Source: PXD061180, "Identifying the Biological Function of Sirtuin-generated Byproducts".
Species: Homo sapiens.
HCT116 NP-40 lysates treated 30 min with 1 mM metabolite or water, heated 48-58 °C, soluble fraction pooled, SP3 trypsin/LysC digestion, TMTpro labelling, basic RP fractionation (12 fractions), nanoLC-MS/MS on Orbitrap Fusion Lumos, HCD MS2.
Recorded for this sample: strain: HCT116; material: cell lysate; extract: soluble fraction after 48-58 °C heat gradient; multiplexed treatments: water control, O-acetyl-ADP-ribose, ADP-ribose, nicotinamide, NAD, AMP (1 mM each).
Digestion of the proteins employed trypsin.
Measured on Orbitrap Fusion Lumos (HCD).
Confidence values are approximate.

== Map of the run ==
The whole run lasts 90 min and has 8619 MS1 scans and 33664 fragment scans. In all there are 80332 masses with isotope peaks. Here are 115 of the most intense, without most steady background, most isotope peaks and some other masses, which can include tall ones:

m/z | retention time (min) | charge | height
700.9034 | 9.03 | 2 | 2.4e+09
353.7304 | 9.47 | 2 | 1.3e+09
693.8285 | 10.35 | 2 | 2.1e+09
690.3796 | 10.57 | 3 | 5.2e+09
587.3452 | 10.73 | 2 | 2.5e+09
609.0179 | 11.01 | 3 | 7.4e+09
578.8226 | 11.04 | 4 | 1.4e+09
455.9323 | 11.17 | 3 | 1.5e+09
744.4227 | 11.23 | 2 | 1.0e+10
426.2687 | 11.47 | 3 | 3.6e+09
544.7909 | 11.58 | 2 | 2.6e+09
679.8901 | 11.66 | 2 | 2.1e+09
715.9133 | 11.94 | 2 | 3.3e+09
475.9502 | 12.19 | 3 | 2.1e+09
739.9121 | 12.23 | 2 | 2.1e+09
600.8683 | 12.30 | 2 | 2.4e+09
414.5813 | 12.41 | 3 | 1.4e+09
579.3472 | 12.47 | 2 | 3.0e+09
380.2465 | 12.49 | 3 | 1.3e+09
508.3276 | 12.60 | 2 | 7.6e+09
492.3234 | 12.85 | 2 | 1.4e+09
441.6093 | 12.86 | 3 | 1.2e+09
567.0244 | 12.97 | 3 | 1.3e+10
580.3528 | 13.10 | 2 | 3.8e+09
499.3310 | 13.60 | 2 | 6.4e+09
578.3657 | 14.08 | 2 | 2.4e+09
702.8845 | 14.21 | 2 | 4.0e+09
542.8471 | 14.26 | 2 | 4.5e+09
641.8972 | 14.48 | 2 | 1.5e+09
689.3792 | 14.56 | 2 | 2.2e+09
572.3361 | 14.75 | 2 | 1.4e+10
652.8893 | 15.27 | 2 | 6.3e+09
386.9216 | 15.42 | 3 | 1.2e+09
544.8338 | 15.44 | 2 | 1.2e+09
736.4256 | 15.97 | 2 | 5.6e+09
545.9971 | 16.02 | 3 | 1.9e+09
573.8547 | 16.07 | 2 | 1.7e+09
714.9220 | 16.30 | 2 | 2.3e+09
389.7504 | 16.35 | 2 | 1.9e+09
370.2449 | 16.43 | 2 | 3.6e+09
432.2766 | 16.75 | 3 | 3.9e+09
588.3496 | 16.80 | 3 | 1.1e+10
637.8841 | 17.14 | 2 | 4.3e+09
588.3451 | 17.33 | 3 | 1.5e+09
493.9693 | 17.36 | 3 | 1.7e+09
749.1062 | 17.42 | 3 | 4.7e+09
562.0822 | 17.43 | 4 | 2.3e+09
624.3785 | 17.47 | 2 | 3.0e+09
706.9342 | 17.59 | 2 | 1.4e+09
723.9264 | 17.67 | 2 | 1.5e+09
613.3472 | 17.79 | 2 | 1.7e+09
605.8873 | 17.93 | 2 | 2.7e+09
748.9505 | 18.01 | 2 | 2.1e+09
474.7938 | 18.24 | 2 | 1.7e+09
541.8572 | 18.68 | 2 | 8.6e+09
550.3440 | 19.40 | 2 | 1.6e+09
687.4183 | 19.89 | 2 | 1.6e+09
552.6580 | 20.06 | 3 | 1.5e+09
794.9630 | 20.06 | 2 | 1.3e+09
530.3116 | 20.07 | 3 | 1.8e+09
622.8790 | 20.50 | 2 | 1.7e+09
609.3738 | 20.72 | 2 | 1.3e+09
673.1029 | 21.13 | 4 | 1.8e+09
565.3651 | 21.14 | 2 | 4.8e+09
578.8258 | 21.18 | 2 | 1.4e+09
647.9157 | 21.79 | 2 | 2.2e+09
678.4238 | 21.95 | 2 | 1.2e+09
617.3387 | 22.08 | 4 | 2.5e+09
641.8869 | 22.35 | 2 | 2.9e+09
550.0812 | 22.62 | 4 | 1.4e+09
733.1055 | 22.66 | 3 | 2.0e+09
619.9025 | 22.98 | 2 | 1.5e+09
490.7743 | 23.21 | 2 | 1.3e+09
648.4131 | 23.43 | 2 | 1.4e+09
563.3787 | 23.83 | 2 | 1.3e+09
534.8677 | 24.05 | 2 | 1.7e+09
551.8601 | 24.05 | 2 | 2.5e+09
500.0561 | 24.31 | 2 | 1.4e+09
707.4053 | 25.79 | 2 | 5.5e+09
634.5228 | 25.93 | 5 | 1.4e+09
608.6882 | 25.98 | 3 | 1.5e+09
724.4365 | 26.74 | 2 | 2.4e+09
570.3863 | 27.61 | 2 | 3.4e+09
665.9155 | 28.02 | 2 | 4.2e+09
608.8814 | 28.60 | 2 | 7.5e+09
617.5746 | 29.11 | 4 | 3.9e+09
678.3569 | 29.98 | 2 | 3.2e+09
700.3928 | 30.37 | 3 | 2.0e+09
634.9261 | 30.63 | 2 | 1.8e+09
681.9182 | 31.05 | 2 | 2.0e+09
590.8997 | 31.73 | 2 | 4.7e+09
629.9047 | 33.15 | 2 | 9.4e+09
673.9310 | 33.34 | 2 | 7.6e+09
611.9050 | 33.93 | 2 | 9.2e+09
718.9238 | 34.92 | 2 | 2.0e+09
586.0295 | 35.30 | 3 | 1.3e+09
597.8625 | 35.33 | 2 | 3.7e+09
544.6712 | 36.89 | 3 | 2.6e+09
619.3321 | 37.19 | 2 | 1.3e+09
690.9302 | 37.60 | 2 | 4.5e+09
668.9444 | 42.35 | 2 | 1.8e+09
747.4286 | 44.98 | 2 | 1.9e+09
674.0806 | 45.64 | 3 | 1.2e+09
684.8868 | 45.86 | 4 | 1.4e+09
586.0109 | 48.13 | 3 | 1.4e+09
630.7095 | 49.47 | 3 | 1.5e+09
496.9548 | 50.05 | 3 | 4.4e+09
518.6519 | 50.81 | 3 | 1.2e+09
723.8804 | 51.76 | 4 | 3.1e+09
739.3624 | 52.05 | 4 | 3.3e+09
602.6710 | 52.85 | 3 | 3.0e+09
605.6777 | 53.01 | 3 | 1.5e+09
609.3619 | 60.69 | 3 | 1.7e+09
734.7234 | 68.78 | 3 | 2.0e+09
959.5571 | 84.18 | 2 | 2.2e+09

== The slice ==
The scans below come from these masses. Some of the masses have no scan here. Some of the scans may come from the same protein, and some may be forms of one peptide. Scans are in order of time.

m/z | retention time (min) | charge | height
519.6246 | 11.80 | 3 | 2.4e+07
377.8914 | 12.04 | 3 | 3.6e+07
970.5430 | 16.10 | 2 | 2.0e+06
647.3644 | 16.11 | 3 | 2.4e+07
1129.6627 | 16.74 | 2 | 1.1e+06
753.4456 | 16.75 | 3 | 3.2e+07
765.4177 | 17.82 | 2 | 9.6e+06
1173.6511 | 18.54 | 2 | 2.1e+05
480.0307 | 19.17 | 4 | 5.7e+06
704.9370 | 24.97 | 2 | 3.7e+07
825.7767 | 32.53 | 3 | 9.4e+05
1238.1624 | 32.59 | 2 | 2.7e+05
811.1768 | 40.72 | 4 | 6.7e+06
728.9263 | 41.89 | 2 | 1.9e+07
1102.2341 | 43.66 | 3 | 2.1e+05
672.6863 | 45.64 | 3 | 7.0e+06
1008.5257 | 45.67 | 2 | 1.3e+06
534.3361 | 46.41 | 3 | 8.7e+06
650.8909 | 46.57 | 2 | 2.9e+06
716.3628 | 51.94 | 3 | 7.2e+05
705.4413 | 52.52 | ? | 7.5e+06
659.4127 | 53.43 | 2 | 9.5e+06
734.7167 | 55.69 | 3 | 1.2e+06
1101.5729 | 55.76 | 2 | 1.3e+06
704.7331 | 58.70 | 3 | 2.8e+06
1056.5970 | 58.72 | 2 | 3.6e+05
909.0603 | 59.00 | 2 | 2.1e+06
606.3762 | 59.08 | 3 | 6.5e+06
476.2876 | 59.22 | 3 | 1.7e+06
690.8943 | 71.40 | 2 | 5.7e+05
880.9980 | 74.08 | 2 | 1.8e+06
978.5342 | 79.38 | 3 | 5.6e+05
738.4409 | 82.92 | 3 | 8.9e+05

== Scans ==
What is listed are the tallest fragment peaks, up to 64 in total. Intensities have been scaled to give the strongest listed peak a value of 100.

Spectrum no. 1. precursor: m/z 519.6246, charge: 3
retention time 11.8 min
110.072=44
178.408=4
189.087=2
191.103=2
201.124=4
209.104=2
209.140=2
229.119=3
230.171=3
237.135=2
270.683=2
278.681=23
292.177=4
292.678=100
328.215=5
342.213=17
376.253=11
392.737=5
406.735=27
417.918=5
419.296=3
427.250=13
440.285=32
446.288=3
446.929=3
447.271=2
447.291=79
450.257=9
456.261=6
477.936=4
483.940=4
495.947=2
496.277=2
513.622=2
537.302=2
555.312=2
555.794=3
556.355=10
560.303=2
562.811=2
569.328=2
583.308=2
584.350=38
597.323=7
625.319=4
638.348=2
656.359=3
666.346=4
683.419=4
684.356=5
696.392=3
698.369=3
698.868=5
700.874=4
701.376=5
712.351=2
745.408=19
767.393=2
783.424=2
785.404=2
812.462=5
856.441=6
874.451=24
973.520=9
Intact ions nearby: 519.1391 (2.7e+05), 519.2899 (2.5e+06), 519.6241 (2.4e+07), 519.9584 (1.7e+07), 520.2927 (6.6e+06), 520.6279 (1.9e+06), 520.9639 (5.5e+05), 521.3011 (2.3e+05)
Suggested sequence: unidentified

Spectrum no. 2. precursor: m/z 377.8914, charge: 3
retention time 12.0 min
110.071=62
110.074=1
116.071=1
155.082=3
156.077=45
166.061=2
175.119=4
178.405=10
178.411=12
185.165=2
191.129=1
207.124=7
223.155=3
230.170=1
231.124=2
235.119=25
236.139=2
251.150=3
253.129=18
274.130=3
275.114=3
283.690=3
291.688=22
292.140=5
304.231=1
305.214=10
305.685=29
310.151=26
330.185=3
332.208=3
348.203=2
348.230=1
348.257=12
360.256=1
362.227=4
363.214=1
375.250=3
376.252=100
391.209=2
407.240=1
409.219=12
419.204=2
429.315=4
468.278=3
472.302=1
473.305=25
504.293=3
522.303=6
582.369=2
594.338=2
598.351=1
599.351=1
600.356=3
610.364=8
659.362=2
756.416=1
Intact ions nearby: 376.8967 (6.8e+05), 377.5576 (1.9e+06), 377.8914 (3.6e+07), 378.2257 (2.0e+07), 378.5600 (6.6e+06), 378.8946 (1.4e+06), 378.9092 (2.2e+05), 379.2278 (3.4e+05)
Suggested sequence: (tmtpro)-APHLVGPH
Est. probability: 0.99
From: Oxaloacetate tautomerase FAHD2A, mitochondrial (FAHD2A, Q96GK7) (or a close relative)
Interpreted peaks: 110.07 = imm(H) | 155.08 = internal GP | 156.08 = y1 | 223.16 = internal HL-CO | 235.12 = y2-H2O | 251.15 = internal HL | 253.13 = y2 | 292.14 = y3-H2O | 305.21 = intact tag | 305.69 = b3++ | 310.15 = y3 | 330.19 = y6++ | 348.20 = internal PHL | 348.26 = a1 | 362.23 = b4++ | 376.25 = b1 | 391.21 = y4-H2O | 407.24 = internal HLVG | 409.22 = y4 | 473.31 = b2 | 504.29 = internal PHLVG | 522.30 = y5 | 582.37 = a3 | 610.36 = b3 | 659.36 = y6 | 756.42 = y7

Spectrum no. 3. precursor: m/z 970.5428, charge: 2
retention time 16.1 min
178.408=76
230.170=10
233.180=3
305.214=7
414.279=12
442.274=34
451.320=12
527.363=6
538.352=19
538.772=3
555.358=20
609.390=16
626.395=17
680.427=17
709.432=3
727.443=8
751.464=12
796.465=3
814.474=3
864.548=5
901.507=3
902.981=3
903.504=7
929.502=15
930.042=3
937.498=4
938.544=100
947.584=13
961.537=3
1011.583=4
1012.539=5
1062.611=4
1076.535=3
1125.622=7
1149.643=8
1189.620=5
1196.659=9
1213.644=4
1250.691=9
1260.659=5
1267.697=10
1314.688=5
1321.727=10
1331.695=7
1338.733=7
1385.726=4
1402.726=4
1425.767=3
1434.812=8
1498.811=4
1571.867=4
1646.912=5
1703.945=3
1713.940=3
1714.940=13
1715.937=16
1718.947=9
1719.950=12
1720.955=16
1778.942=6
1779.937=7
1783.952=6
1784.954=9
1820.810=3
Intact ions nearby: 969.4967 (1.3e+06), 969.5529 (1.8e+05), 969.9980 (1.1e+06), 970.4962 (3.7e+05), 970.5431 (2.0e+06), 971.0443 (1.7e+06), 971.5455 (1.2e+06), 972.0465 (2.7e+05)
Suggested sequence: (tmtpro)-HLATSDM(ox)LAAASK(tmtpro)
Est. probability: 0.99
From: Endoplasmic reticulum metallopeptidase 1 (ERMP1, Q7Z2K6)
Interpreted peaks: 305.21 = intact tag | 414.28 = a1 | 442.27 = b1 | 451.32 = y1 | 527.36 = a2 | 538.35 = y2 | 538.77 = b7++ | 555.36 = b2 | 609.39 = y3 | 626.40 = b3 | 680.43 = y4 | 709.43 = b4-H2O | 727.44 = b4 | 751.46 = y5 | 796.47 = b5-H2O | 814.47 = b5 | 864.55 = y6 | 901.51 = a6 | 929.50 = b6 | 938.54 = precursor-CH4SO++ | 947.58 = y7-CH4SO | 961.54 = precursor-H2O++ | 1011.58 = y7 | 1012.54 = b7-CH4SO | 1062.61 = y8-CH4SO | 1076.54 = b7 | 1125.62 = b8-CH4SO | 1149.64 = y9-CH4SO | 1189.62 = b8 | 1196.66 = b9-CH4SO | 1213.64 = y9 | 1250.69 = y10-CH4SO | 1260.66 = b9 | 1267.70 = b10-CH4SO | 1314.69 = y10 | 1321.73 = y11-CH4SO | 1331.70 = b10 | 1338.73 = b11-CH4SO | 1385.73 = y11 | 1402.73 = b11 | 1425.77 = b12-CH4SO | 1434.81 = y12-CH4SO | 1498.81 = y12

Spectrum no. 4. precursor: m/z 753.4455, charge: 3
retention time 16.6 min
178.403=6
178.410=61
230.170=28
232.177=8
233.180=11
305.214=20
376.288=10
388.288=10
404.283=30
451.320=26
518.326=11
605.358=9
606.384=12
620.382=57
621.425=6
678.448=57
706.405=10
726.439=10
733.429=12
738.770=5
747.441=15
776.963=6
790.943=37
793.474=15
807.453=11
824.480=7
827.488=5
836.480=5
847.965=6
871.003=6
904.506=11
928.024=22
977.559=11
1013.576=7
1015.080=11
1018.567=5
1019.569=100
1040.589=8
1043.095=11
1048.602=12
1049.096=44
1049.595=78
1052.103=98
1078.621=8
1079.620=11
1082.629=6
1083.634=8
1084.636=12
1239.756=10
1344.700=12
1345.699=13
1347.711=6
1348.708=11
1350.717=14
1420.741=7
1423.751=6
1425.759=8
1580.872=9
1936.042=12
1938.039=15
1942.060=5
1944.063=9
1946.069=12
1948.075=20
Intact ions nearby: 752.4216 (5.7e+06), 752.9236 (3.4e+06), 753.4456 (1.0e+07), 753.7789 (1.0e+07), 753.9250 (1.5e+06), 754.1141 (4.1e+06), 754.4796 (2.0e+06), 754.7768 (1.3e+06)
Suggested sequence: (tmtpro)-VNSTTK(tmtpro)PEDGGLK(tmtpro)
Est. probability: 0.99
From: DDB1- and CUL4-associated factor 1 (DCAF1, Q9Y4B6)
Interpreted peaks: 305.21 = intact tag | 376.29 = a1 | 404.28 = b1 | 451.32 = y1 | 518.33 = b2 | 605.36 = b3 | 620.38 = b6++ | 621.43 = y3 | 678.45 = y4 | 706.41 = b4 | 726.44 = y8++ | 733.43 = b8++ | 747.44 = precursor-H2O+++ | 776.96 = y9++ | 790.94 = b9++ | 793.47 = y5 | 807.45 = b5 | 827.49 = y10++ | 847.97 = b11++ | 871.00 = y11++ | 904.51 = b12++ | 928.02 = y12++ | 1019.57 = y7 | 1239.76 = b6 | 1580.87 = b9

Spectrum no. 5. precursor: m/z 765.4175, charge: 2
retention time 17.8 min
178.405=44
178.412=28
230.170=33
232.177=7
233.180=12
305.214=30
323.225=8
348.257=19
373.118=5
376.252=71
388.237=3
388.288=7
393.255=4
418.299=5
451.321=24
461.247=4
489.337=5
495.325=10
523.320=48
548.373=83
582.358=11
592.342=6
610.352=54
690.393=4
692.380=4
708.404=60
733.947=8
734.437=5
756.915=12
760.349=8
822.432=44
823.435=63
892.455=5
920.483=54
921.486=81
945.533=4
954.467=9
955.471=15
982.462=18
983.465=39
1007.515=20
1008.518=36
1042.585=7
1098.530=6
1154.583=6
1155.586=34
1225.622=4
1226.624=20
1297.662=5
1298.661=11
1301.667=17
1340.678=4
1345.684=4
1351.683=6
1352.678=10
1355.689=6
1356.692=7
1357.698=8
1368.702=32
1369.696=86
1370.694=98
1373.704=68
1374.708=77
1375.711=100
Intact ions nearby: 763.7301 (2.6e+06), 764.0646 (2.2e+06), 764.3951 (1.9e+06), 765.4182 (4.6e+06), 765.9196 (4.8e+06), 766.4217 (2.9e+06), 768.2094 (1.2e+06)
Suggested sequence: (tmtpro)-AFSPDC(cam)PK(tmtpro)
Est. probability: 0.99
From: Ubiquitin-like modifier-activating enzyme ATG7 (ATG7, O95352)
Interpreted peaks: 305.21 = intact tag | 348.26 = a1 | 373.12 = internal PDC(cam) | 376.25 = b1 | 451.32 = y1 | 495.33 = a2 | 523.32 = b2 | 548.37 = y2 | 582.36 = a3 | 592.34 = b3-H2O | 610.35 = b3 | 690.39 = y3-H2O | 708.40 = y3 | 822.43 = b5 | 823.44 = y4 | 920.48 = y5 | 954.47 = a6 | 982.46 = b6 | 1007.52 = y6 | 1154.58 = y7

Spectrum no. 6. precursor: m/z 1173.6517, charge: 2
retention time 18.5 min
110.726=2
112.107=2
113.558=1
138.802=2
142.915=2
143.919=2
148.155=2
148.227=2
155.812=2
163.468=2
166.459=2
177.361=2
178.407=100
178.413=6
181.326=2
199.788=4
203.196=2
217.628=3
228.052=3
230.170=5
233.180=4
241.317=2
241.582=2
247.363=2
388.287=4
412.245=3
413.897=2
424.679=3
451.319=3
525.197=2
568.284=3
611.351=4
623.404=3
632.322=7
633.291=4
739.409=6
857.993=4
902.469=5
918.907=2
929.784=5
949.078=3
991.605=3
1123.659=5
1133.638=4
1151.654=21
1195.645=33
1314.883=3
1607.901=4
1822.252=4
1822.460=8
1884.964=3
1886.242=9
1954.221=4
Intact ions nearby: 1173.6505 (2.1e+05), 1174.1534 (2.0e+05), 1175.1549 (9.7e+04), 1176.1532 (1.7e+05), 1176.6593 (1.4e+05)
Suggested sequence: (tmtpro)-PDDSK(tmtpro)PPVYGAC(cam)K(tmtpro)
Est. probability: 0.99
From: Fumarylacetoacetase (FAH, P16930)
Interpreted peaks: 451.32 = y1 | 611.35 = y2 | 632.32 = b3 | 739.41 = y4 | 857.99 = y10++ | 902.47 = y5 | 1123.66 = a5 | 1133.64 = b5-H2O | 1151.65 = b5 | 1195.65 = y8 | 1607.90 = b9

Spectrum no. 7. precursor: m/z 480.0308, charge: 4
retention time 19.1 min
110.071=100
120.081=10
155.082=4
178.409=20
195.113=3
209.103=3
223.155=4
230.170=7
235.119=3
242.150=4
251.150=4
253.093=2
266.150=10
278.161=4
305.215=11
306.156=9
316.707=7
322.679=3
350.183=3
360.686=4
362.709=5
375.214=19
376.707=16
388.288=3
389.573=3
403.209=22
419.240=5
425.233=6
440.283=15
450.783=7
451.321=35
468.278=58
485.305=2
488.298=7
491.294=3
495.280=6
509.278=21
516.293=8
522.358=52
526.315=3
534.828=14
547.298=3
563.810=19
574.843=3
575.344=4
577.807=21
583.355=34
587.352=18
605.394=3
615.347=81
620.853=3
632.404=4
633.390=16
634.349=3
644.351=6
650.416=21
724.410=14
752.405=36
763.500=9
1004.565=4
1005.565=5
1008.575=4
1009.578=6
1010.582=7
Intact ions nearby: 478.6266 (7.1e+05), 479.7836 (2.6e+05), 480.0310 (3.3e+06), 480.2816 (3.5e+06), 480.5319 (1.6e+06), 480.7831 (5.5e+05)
Suggested sequence: (tmtpro)-YFHPPAHLQAK(tmtpro)
Est. probability: 0.99
From: Muscleblind-like protein 1 (MBNL1, Q9NR56) (or a close relative)
Interpreted peaks: 110.07 = imm(H) | 120.08 = imm(F) | 195.11 = internal PP | 209.10 = internal AH | 223.16 = internal HL-CO | 235.12 = internal HP | 242.15 = internal LQ | 251.15 = internal HL | 266.15 = internal PPA | 305.22 = intact tag | 306.16 = internal PAH | 376.71 = b3++ | 403.21 = internal HPPA | 419.24 = internal PAHL | 425.23 = b4++ | 440.28 = a1 | 450.78 = y5++ | 451.32 = y1 | 468.28 = b1 | 509.28 = b6++ | 516.29 = internal PPAHL | 522.36 = y2 | 526.32 = y7-NH3++ | 534.83 = y7++ | 547.30 = internal PAHLQ | 574.84 = y8-NH3++ | 575.34 = y8-NH3++ iso1 | 577.81 = b7++ | 583.36 = y8++ | 587.35 = a2 | 615.35 = b2 | 632.40 = y3-H2O | 633.39 = y3-NH3 | 634.35 = b8++ | 644.35 = internal PPAHLQ | 650.42 = y3 | 724.41 = a3 | 752.41 = b3 | 763.50 = y4

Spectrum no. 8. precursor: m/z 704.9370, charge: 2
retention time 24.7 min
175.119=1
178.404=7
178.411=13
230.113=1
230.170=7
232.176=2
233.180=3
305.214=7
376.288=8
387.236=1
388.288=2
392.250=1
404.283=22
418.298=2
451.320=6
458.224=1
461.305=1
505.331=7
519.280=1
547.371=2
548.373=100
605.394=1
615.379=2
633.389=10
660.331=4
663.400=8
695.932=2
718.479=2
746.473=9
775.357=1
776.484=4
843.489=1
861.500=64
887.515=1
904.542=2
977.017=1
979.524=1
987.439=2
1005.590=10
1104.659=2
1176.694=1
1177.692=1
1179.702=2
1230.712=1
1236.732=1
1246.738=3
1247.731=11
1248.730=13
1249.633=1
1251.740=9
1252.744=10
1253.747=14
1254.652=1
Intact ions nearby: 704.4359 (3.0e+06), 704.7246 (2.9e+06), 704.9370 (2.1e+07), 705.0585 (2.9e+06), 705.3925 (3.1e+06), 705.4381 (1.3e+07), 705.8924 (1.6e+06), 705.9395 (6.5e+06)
Suggested sequence: (tmtpro)-VTQLDPK(tmtpro)
Est. probability: 0.99
From: Actin-binding protein WASF2 (WASF2, Q9Y6W5) (or a close relative)
Interpreted peaks: 230.11 = internal TQ | 305.21 = intact tag | 376.29 = a1 | 404.28 = b1 | 451.32 = y1 | 458.22 = internal TQLD | 505.33 = b2 | 548.37 = y2 | 605.39 = a3 | 615.38 = b3-H2O | 633.39 = b3 | 663.40 = y3 | 695.93 = precursor-H2O++ | 718.48 = a4 | 746.47 = b4 | 776.48 = y4 | 843.49 = b5-H2O | 861.50 = b5 | 887.52 = y5-NH3 | 904.54 = y5 | 1005.59 = y6

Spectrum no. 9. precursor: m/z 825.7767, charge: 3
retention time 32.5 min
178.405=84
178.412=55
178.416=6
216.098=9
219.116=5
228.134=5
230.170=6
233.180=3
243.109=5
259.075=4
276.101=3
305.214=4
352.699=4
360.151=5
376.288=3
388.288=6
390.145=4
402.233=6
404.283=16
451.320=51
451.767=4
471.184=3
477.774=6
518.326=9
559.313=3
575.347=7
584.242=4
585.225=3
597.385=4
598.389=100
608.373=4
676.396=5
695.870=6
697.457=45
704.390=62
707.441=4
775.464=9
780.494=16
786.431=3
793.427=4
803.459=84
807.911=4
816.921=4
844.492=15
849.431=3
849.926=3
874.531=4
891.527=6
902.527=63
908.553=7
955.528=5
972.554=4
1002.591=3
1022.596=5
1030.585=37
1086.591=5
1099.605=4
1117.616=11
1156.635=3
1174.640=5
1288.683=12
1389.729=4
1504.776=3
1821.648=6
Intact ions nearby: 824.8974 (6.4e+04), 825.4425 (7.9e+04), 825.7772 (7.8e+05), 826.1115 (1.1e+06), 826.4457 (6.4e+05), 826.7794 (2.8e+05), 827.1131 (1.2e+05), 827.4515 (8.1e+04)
Suggested sequence: (tmtpro)-VNGEVVQSGNTNQM(ox)VFK(tmtpro)
Est. probability: 0.99
From: Oxaloacetate tautomerase FAHD2A, mitochondrial (FAHD2A, Q96GK7)
Interpreted peaks: 216.10 = internal QS | 228.13 = internal VQ | 243.11 = internal NQ | 276.10 = internal QM(ox) | 305.21 = intact tag | 360.15 = internal SGNT | 376.29 = a1 | 390.15 = internal NQM(ox) | 404.28 = b1 | 451.32 = y1 | 518.33 = b2 | 575.35 = b3 | 598.39 = y2 | 676.40 = a4 | 697.46 = y3 | 704.39 = b4 | 775.46 = a5 | 780.49 = y4-CH4SO | 786.43 = b5-NH3 | 803.46 = b5 | 844.49 = y4 | 874.53 = a6 | 902.53 = b6 | 908.55 = y5-CH4SO | 955.53 = y5-NH3 | 972.55 = y5 | 1002.59 = a7 | 1022.60 = y6-CH4SO | 1030.59 = b7 | 1086.59 = y6 | 1099.61 = b8-H2O | 1117.62 = b8 | 1156.64 = b9-H2O | 1174.64 = b9 | 1288.68 = b10 | 1389.73 = b11

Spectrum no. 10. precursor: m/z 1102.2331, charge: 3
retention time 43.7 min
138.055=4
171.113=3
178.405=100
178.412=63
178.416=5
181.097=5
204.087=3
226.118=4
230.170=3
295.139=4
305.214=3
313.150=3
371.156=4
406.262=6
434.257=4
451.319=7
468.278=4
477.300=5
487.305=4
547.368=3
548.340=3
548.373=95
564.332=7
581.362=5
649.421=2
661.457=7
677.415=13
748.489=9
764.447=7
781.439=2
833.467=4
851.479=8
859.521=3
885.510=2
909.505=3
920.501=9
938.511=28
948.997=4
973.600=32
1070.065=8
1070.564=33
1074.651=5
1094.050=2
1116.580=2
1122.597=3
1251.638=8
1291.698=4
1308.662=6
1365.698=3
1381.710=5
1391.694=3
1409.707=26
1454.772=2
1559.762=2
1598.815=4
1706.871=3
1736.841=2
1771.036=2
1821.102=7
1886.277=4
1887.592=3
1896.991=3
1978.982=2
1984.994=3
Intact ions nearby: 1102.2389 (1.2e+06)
Suggested sequence: (tmtpro)-TASISSSPSEGTPTVGSYGC(cam)TPQSLPK(tmtpro)
Est. probability: 0.99
From: La-related protein 1 (LARP1, Q6PKG0)
Interpreted peaks: 226.12 = internal PQ | 295.14 = internal PQS-H2O | 305.21 = intact tag | 313.15 = internal PQS | 371.16 = internal PSEG | 406.26 = b1 | 451.32 = y1 | 477.30 = b2 | 487.31 = y6++ | 548.37 = y2 | 564.33 = b3 | 649.42 = a4 | 661.46 = y3 | 677.42 = b4 | 748.49 = y4 | 764.45 = b5 | 833.47 = b6-H2O | 851.48 = b6 | 859.52 = y5-NH3 | 920.50 = b7-H2O | 938.51 = b7 | 973.60 = y6 | 1074.65 = y7 | 1122.60 = b9 | 1251.64 = b10 | 1291.70 = y9 | 1308.66 = b11 | 1381.71 = a12 | 1391.69 = b12-H2O | 1409.71 = b12 | 1454.77 = y10 | 1598.82 = y12 | 1706.87 = b15

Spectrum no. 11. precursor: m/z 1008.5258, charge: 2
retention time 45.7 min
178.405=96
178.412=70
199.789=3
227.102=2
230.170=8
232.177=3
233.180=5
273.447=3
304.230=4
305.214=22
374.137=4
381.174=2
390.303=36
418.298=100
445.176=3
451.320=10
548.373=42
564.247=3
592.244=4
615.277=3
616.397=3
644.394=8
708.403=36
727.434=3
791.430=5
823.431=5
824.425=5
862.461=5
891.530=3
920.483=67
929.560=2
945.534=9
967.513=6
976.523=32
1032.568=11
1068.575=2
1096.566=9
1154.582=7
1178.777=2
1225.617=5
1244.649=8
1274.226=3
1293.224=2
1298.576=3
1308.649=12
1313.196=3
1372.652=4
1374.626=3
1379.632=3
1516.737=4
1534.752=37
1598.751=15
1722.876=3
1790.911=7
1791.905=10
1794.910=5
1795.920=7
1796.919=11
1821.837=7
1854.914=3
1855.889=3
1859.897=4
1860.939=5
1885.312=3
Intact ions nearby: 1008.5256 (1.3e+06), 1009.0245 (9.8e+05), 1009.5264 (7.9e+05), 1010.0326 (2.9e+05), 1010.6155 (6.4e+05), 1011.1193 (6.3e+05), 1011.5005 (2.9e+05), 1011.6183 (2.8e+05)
Against scan 5, this peptide measures about 486.22 Da heavier. Shared peaks include that scan's y1, y2, y3, y4, y5 and y7. Moved by the same mass: that scan's b1 to 862.46 (b5 here), b3 to 1096.57 (b7 here), b5 to 1308.65 (b9 here).
Suggested sequence: (tmtpro)-LPEM(ox)AFSPDC(cam)PK(tmtpro)
Est. probability: 0.99
From: Ubiquitin-like modifier-activating enzyme ATG7 (ATG7, O95352)
Interpreted peaks: 227.10 = internal PE | 305.21 = intact tag | 374.14 = internal PEM(ox) | 390.30 = a1 | 418.30 = b1 | 445.18 = internal PEM(ox)A | 451.32 = y1 | 548.37 = y2 | 592.24 = internal PEM(ox)AF | 616.40 = a3 | 644.39 = b3 | 708.40 = y3 | 727.43 = b4-CH4SO | 791.43 = b4 | 823.43 = y4 | 862.46 = b5 | 920.48 = y5 | 945.53 = b6-CH4SO | 976.52 = precursor-CH4SO++ | 1032.57 = b7-CH4SO | 1068.58 = a7 | 1096.57 = b7 | 1154.58 = y7 | 1225.62 = y8 | 1244.65 = b9-CH4SO | 1308.65 = b9 | 1372.65 = y9 | 1534.75 = y11-CH4SO | 1598.75 = y11

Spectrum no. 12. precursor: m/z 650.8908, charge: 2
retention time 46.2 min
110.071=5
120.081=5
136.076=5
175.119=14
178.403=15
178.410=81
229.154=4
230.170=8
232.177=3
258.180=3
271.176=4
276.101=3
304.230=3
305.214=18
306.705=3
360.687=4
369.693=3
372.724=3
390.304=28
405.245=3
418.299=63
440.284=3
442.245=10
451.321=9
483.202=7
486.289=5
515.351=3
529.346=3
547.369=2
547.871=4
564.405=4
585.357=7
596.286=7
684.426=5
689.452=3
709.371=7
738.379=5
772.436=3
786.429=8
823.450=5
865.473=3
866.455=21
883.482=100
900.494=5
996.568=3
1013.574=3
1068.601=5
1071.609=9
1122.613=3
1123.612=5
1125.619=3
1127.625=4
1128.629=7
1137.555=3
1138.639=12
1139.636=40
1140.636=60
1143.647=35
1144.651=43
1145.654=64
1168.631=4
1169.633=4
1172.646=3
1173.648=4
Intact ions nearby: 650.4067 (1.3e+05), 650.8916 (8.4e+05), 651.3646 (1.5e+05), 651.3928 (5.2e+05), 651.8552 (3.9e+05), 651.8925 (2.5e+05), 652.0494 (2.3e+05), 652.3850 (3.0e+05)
Suggested sequence: (tmtpro)-LPPC(cam)QLLR
Est. probability: 0.98
From: Ras and Rab interactor 1 (RIN1, Q13671)
Interpreted peaks: 175.12 = y1 | 271.18 = y2-NH3 | 305.21 = intact tag | 390.30 = a1 | 418.30 = b1 | 442.25 = y7++ | 483.20 = internal PPC(cam)Q | 515.35 = b2 | 529.35 = y4 | 596.29 = internal PPC(cam)QL | 709.37 = internal PPC(cam)QLL | 772.44 = b4 | 786.43 = y6 | 866.46 = y7-NH3 | 883.48 = y7 | 900.49 = b5 | 1013.57 = b6

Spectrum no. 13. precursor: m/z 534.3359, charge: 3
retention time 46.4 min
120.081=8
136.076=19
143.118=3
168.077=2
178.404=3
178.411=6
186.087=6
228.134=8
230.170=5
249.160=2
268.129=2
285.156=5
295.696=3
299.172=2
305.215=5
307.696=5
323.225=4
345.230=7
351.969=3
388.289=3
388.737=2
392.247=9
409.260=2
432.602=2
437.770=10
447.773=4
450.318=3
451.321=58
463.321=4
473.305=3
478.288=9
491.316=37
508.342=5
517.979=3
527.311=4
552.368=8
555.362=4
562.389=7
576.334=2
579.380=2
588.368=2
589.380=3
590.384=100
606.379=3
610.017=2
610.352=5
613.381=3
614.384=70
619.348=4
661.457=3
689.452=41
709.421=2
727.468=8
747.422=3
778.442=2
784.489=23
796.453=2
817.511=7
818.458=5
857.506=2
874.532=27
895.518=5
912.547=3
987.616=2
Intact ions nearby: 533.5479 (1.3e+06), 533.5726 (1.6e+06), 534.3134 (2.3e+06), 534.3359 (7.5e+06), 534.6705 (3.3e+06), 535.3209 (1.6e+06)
Suggested sequence: (tmtpro)-SVVVQGLYK(tmtpro)
Est. probability: 0.99
From: Kelch repeat and BTB domain-containing protein 2 (KBTBD2, Q8IY47)
Interpreted peaks: 136.08 = imm(Y) | 186.09 = internal QG | 228.13 = internal VQ | 285.16 = internal VQG | 299.17 = internal QGL | 305.22 = intact tag | 307.70 = y2++ | 392.25 = b1 | 451.32 = y1 | 463.32 = a2 | 473.31 = b2-H2O | 491.32 = b2 | 562.39 = a3 | 590.38 = b3 | 614.38 = y2 | 661.46 = a4 | 689.45 = b4 | 727.47 = y3 | 784.49 = y4 | 817.51 = b5 | 857.51 = b6-NH3 | 874.53 = b6 | 895.52 = y5-NH3 | 912.55 = y5 | 987.62 = b7

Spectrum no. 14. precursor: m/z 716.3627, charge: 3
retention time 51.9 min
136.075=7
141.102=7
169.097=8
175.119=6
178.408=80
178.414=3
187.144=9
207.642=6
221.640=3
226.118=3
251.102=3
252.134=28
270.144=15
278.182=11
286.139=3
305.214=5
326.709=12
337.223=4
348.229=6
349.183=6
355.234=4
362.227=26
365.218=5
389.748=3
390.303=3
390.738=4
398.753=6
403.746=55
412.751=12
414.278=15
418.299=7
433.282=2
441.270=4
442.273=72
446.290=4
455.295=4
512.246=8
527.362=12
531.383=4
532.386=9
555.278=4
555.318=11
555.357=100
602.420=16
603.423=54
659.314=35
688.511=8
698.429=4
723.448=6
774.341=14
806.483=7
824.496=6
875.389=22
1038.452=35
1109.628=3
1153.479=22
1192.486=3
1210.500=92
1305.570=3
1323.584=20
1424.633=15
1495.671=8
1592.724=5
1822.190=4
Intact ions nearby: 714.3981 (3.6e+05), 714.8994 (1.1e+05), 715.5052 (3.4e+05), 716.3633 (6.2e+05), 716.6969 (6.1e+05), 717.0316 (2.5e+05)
Suggested sequence: (tmtpro)-HLPATIGDYTDFYSSR
Est. probability: 0.99
From: Fumarylacetoacetase (FAH, P16930)
Interpreted peaks: 136.08 = imm(Y) | 141.10 = internal PA-CO | 169.10 = internal PA | 175.12 = y1 | 221.64 = b1++ | 251.10 = internal YS | 252.13 = internal PAT-H2O | 270.14 = internal PAT | 278.18 = b2++ | 286.14 = internal IGD | 305.21 = intact tag | 326.71 = b3++ | 349.18 = y3 | 362.23 = b4++ | 403.75 = b5-H2O++ | 412.75 = b5++ | 414.28 = a1 | 442.27 = b1 | 512.25 = y4 | 527.36 = a2 | 555.28 = internal PATIGD | 555.32 = b8++ | 555.36 = b2 | 659.31 = y5 | 723.45 = b4 | 774.34 = y6 | 806.48 = b5-H2O | 824.50 = b5 | 875.39 = y7 | 1038.45 = y8 | 1109.63 = b8 | 1153.48 = y9 | 1192.49 = y10-H2O | 1210.50 = y10 | 1305.57 = y11-H2O | 1323.58 = y11 | 1424.63 = y12 | 1495.67 = y13 | 1592.72 = y14

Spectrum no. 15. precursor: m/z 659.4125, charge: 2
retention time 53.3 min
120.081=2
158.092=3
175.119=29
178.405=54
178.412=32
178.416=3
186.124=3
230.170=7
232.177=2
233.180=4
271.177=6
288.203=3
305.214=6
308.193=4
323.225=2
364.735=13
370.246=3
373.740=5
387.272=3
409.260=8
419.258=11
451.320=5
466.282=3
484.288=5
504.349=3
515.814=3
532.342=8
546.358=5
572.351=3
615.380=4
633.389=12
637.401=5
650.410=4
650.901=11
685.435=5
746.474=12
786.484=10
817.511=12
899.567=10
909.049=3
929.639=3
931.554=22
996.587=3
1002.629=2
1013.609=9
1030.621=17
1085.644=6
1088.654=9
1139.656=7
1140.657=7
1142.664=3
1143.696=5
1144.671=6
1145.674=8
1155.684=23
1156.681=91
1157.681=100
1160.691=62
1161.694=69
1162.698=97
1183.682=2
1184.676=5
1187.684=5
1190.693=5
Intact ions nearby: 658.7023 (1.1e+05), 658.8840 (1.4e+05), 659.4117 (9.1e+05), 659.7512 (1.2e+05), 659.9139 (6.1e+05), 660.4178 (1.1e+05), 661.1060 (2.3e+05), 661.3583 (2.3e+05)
Suggested sequence: (tmtpro)-NITLANVIR
Est. probability: 0.99
From: Actin-binding protein WASF2 (WASF2, Q9Y6W5)
Interpreted peaks: 158.09 = y1-NH3 | 175.12 = y1 | 271.18 = y2-NH3 | 288.20 = y2 | 305.21 = intact tag | 370.25 = y3-NH3 | 387.27 = y3 | 419.26 = b1 | 484.29 = y4-NH3 | 504.35 = a2 | 532.34 = b2 | 572.35 = y5 | 615.38 = b3-H2O | 633.39 = b3 | 650.41 = precursor-H2O++ | 650.90 = precursor-NH3++ | 685.44 = y6 | 746.47 = b4 | 786.48 = y7 | 817.51 = b5 | 899.57 = y8 | 931.55 = b6 | 1002.63 = a7 | 1030.62 = b7 | 1143.70 = b8

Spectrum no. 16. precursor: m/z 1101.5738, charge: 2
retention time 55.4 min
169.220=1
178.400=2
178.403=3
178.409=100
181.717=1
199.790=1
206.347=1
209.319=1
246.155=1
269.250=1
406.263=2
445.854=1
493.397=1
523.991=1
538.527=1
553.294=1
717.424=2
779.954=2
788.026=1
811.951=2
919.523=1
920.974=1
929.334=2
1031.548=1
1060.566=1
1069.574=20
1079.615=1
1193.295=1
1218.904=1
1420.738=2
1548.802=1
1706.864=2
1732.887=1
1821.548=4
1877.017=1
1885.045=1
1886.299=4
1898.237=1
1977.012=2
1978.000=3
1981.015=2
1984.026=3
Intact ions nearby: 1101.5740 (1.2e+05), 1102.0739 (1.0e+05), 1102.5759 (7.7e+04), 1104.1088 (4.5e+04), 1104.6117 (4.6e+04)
Suggested sequence: (tmtpro)-TM(ox)TQFLEQGEATLSVAR
Est. probability: 0.90
From: Oxaloacetate tautomerase FAHD2A, mitochondrial (FAHD2A, Q96GK7) (or a close relative)
Interpreted peaks: 246.16 = y2 | 406.26 = b1 | 553.29 = b2 | 717.42 = y7 | 1031.55 = y10 | 1069.57 = precursor-CH4SO++ | 1420.74 = y13 | 1548.80 = y14 | 1732.89 = y16-CH4SO

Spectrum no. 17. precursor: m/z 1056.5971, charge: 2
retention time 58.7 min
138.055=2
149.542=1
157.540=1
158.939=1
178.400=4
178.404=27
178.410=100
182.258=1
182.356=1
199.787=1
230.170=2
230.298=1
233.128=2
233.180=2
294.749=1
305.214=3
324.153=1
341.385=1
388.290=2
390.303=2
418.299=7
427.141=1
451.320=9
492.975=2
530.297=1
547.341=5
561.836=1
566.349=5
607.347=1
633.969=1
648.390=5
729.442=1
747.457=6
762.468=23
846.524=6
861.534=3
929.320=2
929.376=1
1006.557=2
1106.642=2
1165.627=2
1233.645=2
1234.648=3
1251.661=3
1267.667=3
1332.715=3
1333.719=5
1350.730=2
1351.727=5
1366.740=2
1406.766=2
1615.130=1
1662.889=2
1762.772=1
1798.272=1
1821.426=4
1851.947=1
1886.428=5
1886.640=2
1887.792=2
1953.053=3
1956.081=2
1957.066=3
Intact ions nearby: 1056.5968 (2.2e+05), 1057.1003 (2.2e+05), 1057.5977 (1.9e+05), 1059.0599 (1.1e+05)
Suggested sequence: (tmtpro)-LETVVC(cam)TGSVPVDK(tmtpro)
Est. probability: 0.99
From: Folliculin-interacting protein 1 (FNIP1, Q8TF40)
Interpreted peaks: 305.21 = intact tag | 390.30 = a1 | 418.30 = b1 | 451.32 = y1 | 547.34 = b2 | 566.35 = y2 | 648.39 = b3 | 729.44 = b4-H2O | 747.46 = b4 | 762.47 = y4 | 846.52 = b5 | 861.53 = y5 | 1006.56 = b6 | 1106.64 = y8 | 1233.65 = b9-H2O | 1251.66 = b9 | 1332.72 = b10-H2O | 1350.73 = b10

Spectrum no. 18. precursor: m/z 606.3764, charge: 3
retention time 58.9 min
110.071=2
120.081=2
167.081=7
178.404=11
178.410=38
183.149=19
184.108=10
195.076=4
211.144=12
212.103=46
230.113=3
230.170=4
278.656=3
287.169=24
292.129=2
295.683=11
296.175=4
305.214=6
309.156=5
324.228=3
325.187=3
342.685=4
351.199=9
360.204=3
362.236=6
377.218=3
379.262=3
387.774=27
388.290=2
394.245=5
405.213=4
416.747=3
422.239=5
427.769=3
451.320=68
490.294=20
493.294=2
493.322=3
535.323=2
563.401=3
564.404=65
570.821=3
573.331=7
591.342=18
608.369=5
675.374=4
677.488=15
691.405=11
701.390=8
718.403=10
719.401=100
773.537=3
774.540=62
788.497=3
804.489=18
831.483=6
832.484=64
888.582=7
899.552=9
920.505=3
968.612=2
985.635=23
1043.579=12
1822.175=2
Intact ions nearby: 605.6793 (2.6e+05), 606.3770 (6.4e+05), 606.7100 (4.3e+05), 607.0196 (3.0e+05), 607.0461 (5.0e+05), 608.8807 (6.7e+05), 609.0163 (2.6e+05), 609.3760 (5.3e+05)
Suggested sequence: (tmtpro)-GQTQIPNPLLK(tmtpro)
Est. probability: 0.99
From: Transcription termination factor 4, mitochondrial (MTERF4, Q7Z6M4)
Interpreted peaks: 183.15 = internal IP-CO | 184.11 = internal PN-CO | 211.14 = internal IP | 212.10 = internal PN | 230.11 = internal QT | 305.21 = intact tag | 309.16 = internal PNP | 324.23 = internal PLL | 325.19 = internal IPN | 362.24 = b1 | 379.26 = y4-NH3++ | 387.77 = y4++ | 422.24 = internal IPNP | 451.32 = y1 | 490.29 = b2 | 493.32 = y6++ | 535.32 = internal PNPLL | 564.40 = y2 | 573.33 = b3-H2O | 591.34 = b3 | 677.49 = y3 | 691.41 = a4 | 701.39 = b4-H2O | 719.40 = b4 | 774.54 = y4 | 804.49 = a5 | 832.48 = b5 | 888.58 = y5 | 968.61 = y6-NH3 | 985.64 = y6 | 1043.58 = b7

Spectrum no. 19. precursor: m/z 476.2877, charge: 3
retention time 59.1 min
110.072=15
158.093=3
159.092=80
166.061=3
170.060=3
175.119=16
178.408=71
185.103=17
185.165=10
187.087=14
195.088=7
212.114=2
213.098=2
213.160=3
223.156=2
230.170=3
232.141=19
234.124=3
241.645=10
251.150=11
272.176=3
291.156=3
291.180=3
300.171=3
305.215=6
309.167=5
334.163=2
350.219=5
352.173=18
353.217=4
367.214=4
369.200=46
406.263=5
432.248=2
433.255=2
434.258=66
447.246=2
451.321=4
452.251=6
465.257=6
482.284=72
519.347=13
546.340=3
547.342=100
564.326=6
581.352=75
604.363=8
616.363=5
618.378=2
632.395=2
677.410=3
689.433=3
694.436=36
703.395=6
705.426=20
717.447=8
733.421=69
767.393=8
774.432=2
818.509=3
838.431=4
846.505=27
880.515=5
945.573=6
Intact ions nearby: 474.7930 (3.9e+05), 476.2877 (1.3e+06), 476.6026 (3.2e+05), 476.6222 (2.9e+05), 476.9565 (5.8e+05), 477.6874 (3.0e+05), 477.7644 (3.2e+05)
Suggested sequence: (tmtpro)-ELWLVIHGR
Est. probability: 0.99
From: Cytochrome b5 type B (CYB5B, O43169)
Interpreted peaks: 110.07 = imm(H) | 158.09 = y1-NH3 | 159.09 = imm(W) | 175.12 = y1 | 185.10 = y3++ | 185.17 = internal LV-CO | 195.09 = internal HG | 213.16 = internal LV | 223.16 = internal IH-CO | 232.14 = y2 | 241.65 = y4++ | 251.15 = internal IH | 272.18 = internal LW-CO | 291.18 = y5++ | 300.17 = internal LW | 305.22 = intact tag | 350.22 = internal VIH | 352.17 = y3-NH3 | 369.20 = y3 | 406.26 = a1 | 432.25 = y7-NH3++ | 434.26 = b1 | 465.26 = y4-NH3 | 482.28 = y4 | 519.35 = a2 | 547.34 = b2 | 564.33 = y5-NH3 | 581.35 = y5 | 677.41 = y6-NH3 | 694.44 = y6 | 705.43 = a3 | 733.42 = b3 | 818.51 = a4 | 846.51 = b4 | 880.52 = y7 | 945.57 = b5

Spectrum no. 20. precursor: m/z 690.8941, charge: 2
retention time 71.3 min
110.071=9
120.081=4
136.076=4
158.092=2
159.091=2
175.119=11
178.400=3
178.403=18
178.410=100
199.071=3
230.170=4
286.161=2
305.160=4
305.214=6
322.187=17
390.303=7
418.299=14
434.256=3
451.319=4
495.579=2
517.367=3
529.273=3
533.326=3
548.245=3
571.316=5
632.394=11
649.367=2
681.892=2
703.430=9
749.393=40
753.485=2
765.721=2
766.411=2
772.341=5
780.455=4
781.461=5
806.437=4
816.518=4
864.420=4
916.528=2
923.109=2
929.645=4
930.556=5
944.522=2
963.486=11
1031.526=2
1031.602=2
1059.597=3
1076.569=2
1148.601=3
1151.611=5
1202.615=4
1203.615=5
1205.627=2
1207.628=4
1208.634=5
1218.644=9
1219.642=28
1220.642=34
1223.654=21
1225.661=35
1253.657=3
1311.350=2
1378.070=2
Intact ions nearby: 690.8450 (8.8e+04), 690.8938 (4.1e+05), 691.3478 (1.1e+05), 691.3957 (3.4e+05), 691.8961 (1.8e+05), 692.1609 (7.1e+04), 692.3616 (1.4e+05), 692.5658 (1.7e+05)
Suggested sequence: (tmtpro)-IVDALNEFR
Est. probability: 0.99
From: Folliculin-interacting protein 1 (FNIP1, Q8TF40)
Interpreted peaks: 120.08 = imm(F) | 158.09 = y1-NH3 | 175.12 = y1 | 305.16 = y2-NH3 | 305.21 = intact tag | 322.19 = y2 | 390.30 = a1 | 418.30 = b1 | 517.37 = b2 | 548.25 = y4-NH3 | 632.39 = b3 | 681.89 = precursor-H2O++ | 703.43 = b4 | 749.39 = y6 | 816.52 = b5 | 864.42 = y7 | 930.56 = b6 | 963.49 = y8 | 1031.60 = a7 | 1059.60 = b7

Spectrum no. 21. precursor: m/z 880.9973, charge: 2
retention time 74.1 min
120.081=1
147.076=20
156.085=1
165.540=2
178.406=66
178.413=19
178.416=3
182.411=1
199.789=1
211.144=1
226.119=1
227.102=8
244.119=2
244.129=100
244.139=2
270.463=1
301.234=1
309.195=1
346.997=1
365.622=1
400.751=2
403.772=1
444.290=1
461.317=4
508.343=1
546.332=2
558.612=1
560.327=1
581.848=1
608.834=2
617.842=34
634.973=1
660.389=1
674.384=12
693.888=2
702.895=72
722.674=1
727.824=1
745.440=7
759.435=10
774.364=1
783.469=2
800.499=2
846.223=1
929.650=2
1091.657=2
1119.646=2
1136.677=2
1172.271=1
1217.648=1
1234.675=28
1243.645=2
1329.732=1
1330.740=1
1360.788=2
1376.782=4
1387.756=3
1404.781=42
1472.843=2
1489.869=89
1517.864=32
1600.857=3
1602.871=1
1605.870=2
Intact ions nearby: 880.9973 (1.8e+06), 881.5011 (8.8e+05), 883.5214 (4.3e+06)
Suggested sequence: (tmtpro)-RPLEATFDLGIPQ
Est. probability: 0.99
From: Muscleblind-like protein 1 (MBNL1, Q9NR56)
Interpreted peaks: 120.08 = imm(F) | 147.08 = y1 | 211.14 = internal PL | 226.12 = y2-H2O | 227.10 = y2-NH3 | 244.13 = y2 | 461.32 = b1 | 560.33 = b7++ | 608.83 = b8-H2O++ | 617.84 = b8++ | 674.38 = b9++ | 693.89 = b10-H2O++ | 702.90 = b10++ | 759.44 = b11++ | 783.47 = b4-NH3 | 800.50 = b4 | 1091.66 = a7 | 1119.65 = b7 | 1217.65 = b8-NH3 | 1234.68 = b8 | 1330.74 = b9-NH3 | 1376.78 = a10 | 1387.76 = b10-NH3 | 1404.78 = b10 | 1489.87 = a11 | 1517.86 = b11

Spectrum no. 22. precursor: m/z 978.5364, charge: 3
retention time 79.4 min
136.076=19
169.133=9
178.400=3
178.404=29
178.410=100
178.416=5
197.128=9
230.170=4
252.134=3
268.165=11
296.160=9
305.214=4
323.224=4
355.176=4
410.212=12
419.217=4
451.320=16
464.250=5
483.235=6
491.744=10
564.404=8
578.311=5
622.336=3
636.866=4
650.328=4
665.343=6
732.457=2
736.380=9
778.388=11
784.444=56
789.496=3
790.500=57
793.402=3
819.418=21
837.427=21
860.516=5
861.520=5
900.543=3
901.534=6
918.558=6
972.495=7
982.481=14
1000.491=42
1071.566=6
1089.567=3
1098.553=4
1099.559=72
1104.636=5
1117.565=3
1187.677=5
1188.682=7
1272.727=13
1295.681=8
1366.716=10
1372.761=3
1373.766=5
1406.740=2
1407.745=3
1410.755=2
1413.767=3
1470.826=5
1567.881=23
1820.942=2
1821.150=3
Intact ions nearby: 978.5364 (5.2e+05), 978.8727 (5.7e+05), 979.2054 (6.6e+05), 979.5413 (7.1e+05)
Suggested sequence: (tmtpro)-GSESATYVPVAPPTPAWQPEIK(tmtpro)
Est. probability: 0.99
From: La-related protein 1 (LARP1, Q6PKG0)
Interpreted peaks: 136.08 = imm(Y) | 169.13 = internal VP-CO | 197.13 = internal VP | 268.17 = internal PVA | 296.16 = internal PPT | 305.21 = intact tag | 355.18 = internal PAW | 451.32 = y1 | 464.25 = internal PPTPA | 483.24 = internal PAWQ | 564.40 = y2 | 578.31 = b3 | 636.87 = y8++ | 650.33 = internal PPTPAW | 665.34 = b4 | 736.38 = b5 | 784.44 = y11++ | 790.50 = y4 | 819.42 = b6-H2O | 837.43 = b6 | 900.54 = y5-H2O | 901.53 = y5-NH3 | 918.56 = y5 | 972.50 = a7 | 982.48 = b7-H2O | 1000.49 = b7 | 1071.57 = a8 | 1099.56 = b8 | 1104.64 = y6 | 1272.73 = y8 | 1295.68 = b10 | 1366.72 = b11 | 1373.77 = y9 | 1470.83 = y10 | 1567.88 = y11

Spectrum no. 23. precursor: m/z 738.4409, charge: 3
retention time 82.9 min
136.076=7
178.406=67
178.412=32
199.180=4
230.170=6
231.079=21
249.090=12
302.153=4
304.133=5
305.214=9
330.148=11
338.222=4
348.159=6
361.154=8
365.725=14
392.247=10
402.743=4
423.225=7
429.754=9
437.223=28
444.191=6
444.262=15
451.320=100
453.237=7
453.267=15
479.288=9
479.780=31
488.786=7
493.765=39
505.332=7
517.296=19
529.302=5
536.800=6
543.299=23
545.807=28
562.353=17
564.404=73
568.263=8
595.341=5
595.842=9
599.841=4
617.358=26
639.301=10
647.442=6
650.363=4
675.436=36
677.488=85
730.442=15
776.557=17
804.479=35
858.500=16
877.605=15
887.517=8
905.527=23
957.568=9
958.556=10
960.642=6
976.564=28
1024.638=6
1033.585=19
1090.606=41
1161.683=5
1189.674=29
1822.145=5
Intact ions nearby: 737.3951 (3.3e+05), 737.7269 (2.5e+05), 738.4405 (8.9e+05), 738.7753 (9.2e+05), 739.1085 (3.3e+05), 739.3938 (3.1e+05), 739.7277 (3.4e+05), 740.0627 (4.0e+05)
Suggested sequence: unknown

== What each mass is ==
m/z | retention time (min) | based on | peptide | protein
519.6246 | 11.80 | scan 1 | unknown | -
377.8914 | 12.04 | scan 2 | (tmtpro)-APHLVGPH | FAHD2A (or a close relative)
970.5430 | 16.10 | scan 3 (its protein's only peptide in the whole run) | (tmtpro)-HLATSDM(ox)LAAASK(tmtpro) | ERMP1 (rests on one peptide)
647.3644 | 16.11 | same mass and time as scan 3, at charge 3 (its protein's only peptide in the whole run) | (tmtpro)-HLATSDM(ox)LAAASK(tmtpro) | ERMP1 (rests on one peptide)
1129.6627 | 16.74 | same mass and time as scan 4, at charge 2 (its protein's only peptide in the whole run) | (tmtpro)-VNSTTK(tmtpro)PEDGGLK(tmtpro) | DCAF1 (rests on one peptide)
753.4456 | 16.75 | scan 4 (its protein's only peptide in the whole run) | (tmtpro)-VNSTTK(tmtpro)PEDGGLK(tmtpro) | DCAF1 (rests on one peptide)
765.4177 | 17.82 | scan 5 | (tmtpro)-AFSPDC(cam)PK(tmtpro) | ATG7
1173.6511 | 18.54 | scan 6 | (tmtpro)-PDDSK(tmtpro)PPVYGAC(cam)K(tmtpro) | FAH
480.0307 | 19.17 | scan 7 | (tmtpro)-YFHPPAHLQAK(tmtpro) | MBNL1 (or a close relative)
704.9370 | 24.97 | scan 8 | (tmtpro)-VTQLDPK(tmtpro) | WASF2 (or a close relative)
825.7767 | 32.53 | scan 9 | (tmtpro)-VNGEVVQSGNTNQM(ox)VFK(tmtpro) | FAHD2A
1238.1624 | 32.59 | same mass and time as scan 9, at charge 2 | (tmtpro)-VNGEVVQSGNTNQM(ox)VFK(tmtpro) | FAHD2A
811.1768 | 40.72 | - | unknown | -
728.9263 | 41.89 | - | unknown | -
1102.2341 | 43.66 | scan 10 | (tmtpro)-TASISSSPSEGTPTVGSYGC(cam)TPQSLPK(tmtpro) | LARP1
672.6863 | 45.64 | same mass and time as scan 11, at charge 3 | (tmtpro)-LPEM(ox)AFSPDC(cam)PK(tmtpro) | ATG7
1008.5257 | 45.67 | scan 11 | (tmtpro)-LPEM(ox)AFSPDC(cam)PK(tmtpro) | ATG7
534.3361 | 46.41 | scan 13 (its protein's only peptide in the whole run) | (tmtpro)-SVVVQGLYK(tmtpro) | KBTBD2 (rests on one peptide)
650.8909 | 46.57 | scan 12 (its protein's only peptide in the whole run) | (tmtpro)-LPPC(cam)QLLR | RIN1 (rests on one peptide)
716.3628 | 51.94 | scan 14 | (tmtpro)-HLPATIGDYTDFYSSR | FAH
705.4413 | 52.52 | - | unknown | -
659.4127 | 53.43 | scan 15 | (tmtpro)-NITLANVIR | WASF2
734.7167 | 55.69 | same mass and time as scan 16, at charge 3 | (tmtpro)-TM(ox)TQFLEQGEATLSVAR | FAHD2A (or a close relative)
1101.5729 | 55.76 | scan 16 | (tmtpro)-TM(ox)TQFLEQGEATLSVAR | FAHD2A (or a close relative)
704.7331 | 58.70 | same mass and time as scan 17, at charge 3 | (tmtpro)-LETVVC(cam)TGSVPVDK(tmtpro) | FNIP1
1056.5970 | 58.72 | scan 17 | (tmtpro)-LETVVC(cam)TGSVPVDK(tmtpro) | FNIP1
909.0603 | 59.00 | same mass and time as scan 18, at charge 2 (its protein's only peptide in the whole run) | (tmtpro)-GQTQIPNPLLK(tmtpro) | MTERF4 (rests on one peptide)
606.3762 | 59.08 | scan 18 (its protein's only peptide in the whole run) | (tmtpro)-GQTQIPNPLLK(tmtpro) | MTERF4 (rests on one peptide)
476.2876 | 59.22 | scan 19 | (tmtpro)-ELWLVIHGR | CYB5B
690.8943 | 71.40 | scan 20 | (tmtpro)-IVDALNEFR | FNIP1
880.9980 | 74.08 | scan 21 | (tmtpro)-RPLEATFDLGIPQ | MBNL1
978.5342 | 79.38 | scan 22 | (tmtpro)-GSESATYVPVAPPTPAWQPEIK(tmtpro) | LARP1
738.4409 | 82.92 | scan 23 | unknown | -

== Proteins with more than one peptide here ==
- Scans 2, 9 and 16: 3 peptides of Oxaloacetate tautomerase FAHD2A, mitochondrial (FAHD2A, Q96GK7). These scans cover residues 34-41, 65-81 and 239-255 of its 314 residues. 2 of the peptides could also come from a close relative.
- Scans 5 and 11: 2 peptides of Ubiquitin-like modifier-activating enzyme ATG7 (ATG7, O95352). These scans cover residues 289-300 of its 703 residues.
- Scans 6 and 14: 2 peptides of Fumarylacetoacetase (FAH, P16930). These scans cover residues 116-131 and 182-194 of its 419 residues.
- Scans 7 and 21: 2 peptides of Muscleblind-like protein 1 (MBNL1, Q9NR56). These scans cover residues 236-246 and 279-291 of its 388 residues. 1 of the peptides could also come from a close relative.
- Scans 8 and 15: 2 peptides of Actin-binding protein WASF2 (WASF2, Q9Y6W5). These scans cover residues 30-38 and 79-85 of its 498 residues. 1 of the peptides could also come from a close relative.
- Scans 10 and 22: 2 peptides of La-related protein 1 (LARP1, Q6PKG0). These scans cover residues 290-311 and 845-871 of its 1096 residues.
- Scans 17 and 20: 2 peptides of Folliculin-interacting protein 1 (FNIP1, Q8TF40). These scans cover residues 393-401 and 678-691 of its 1166 residues.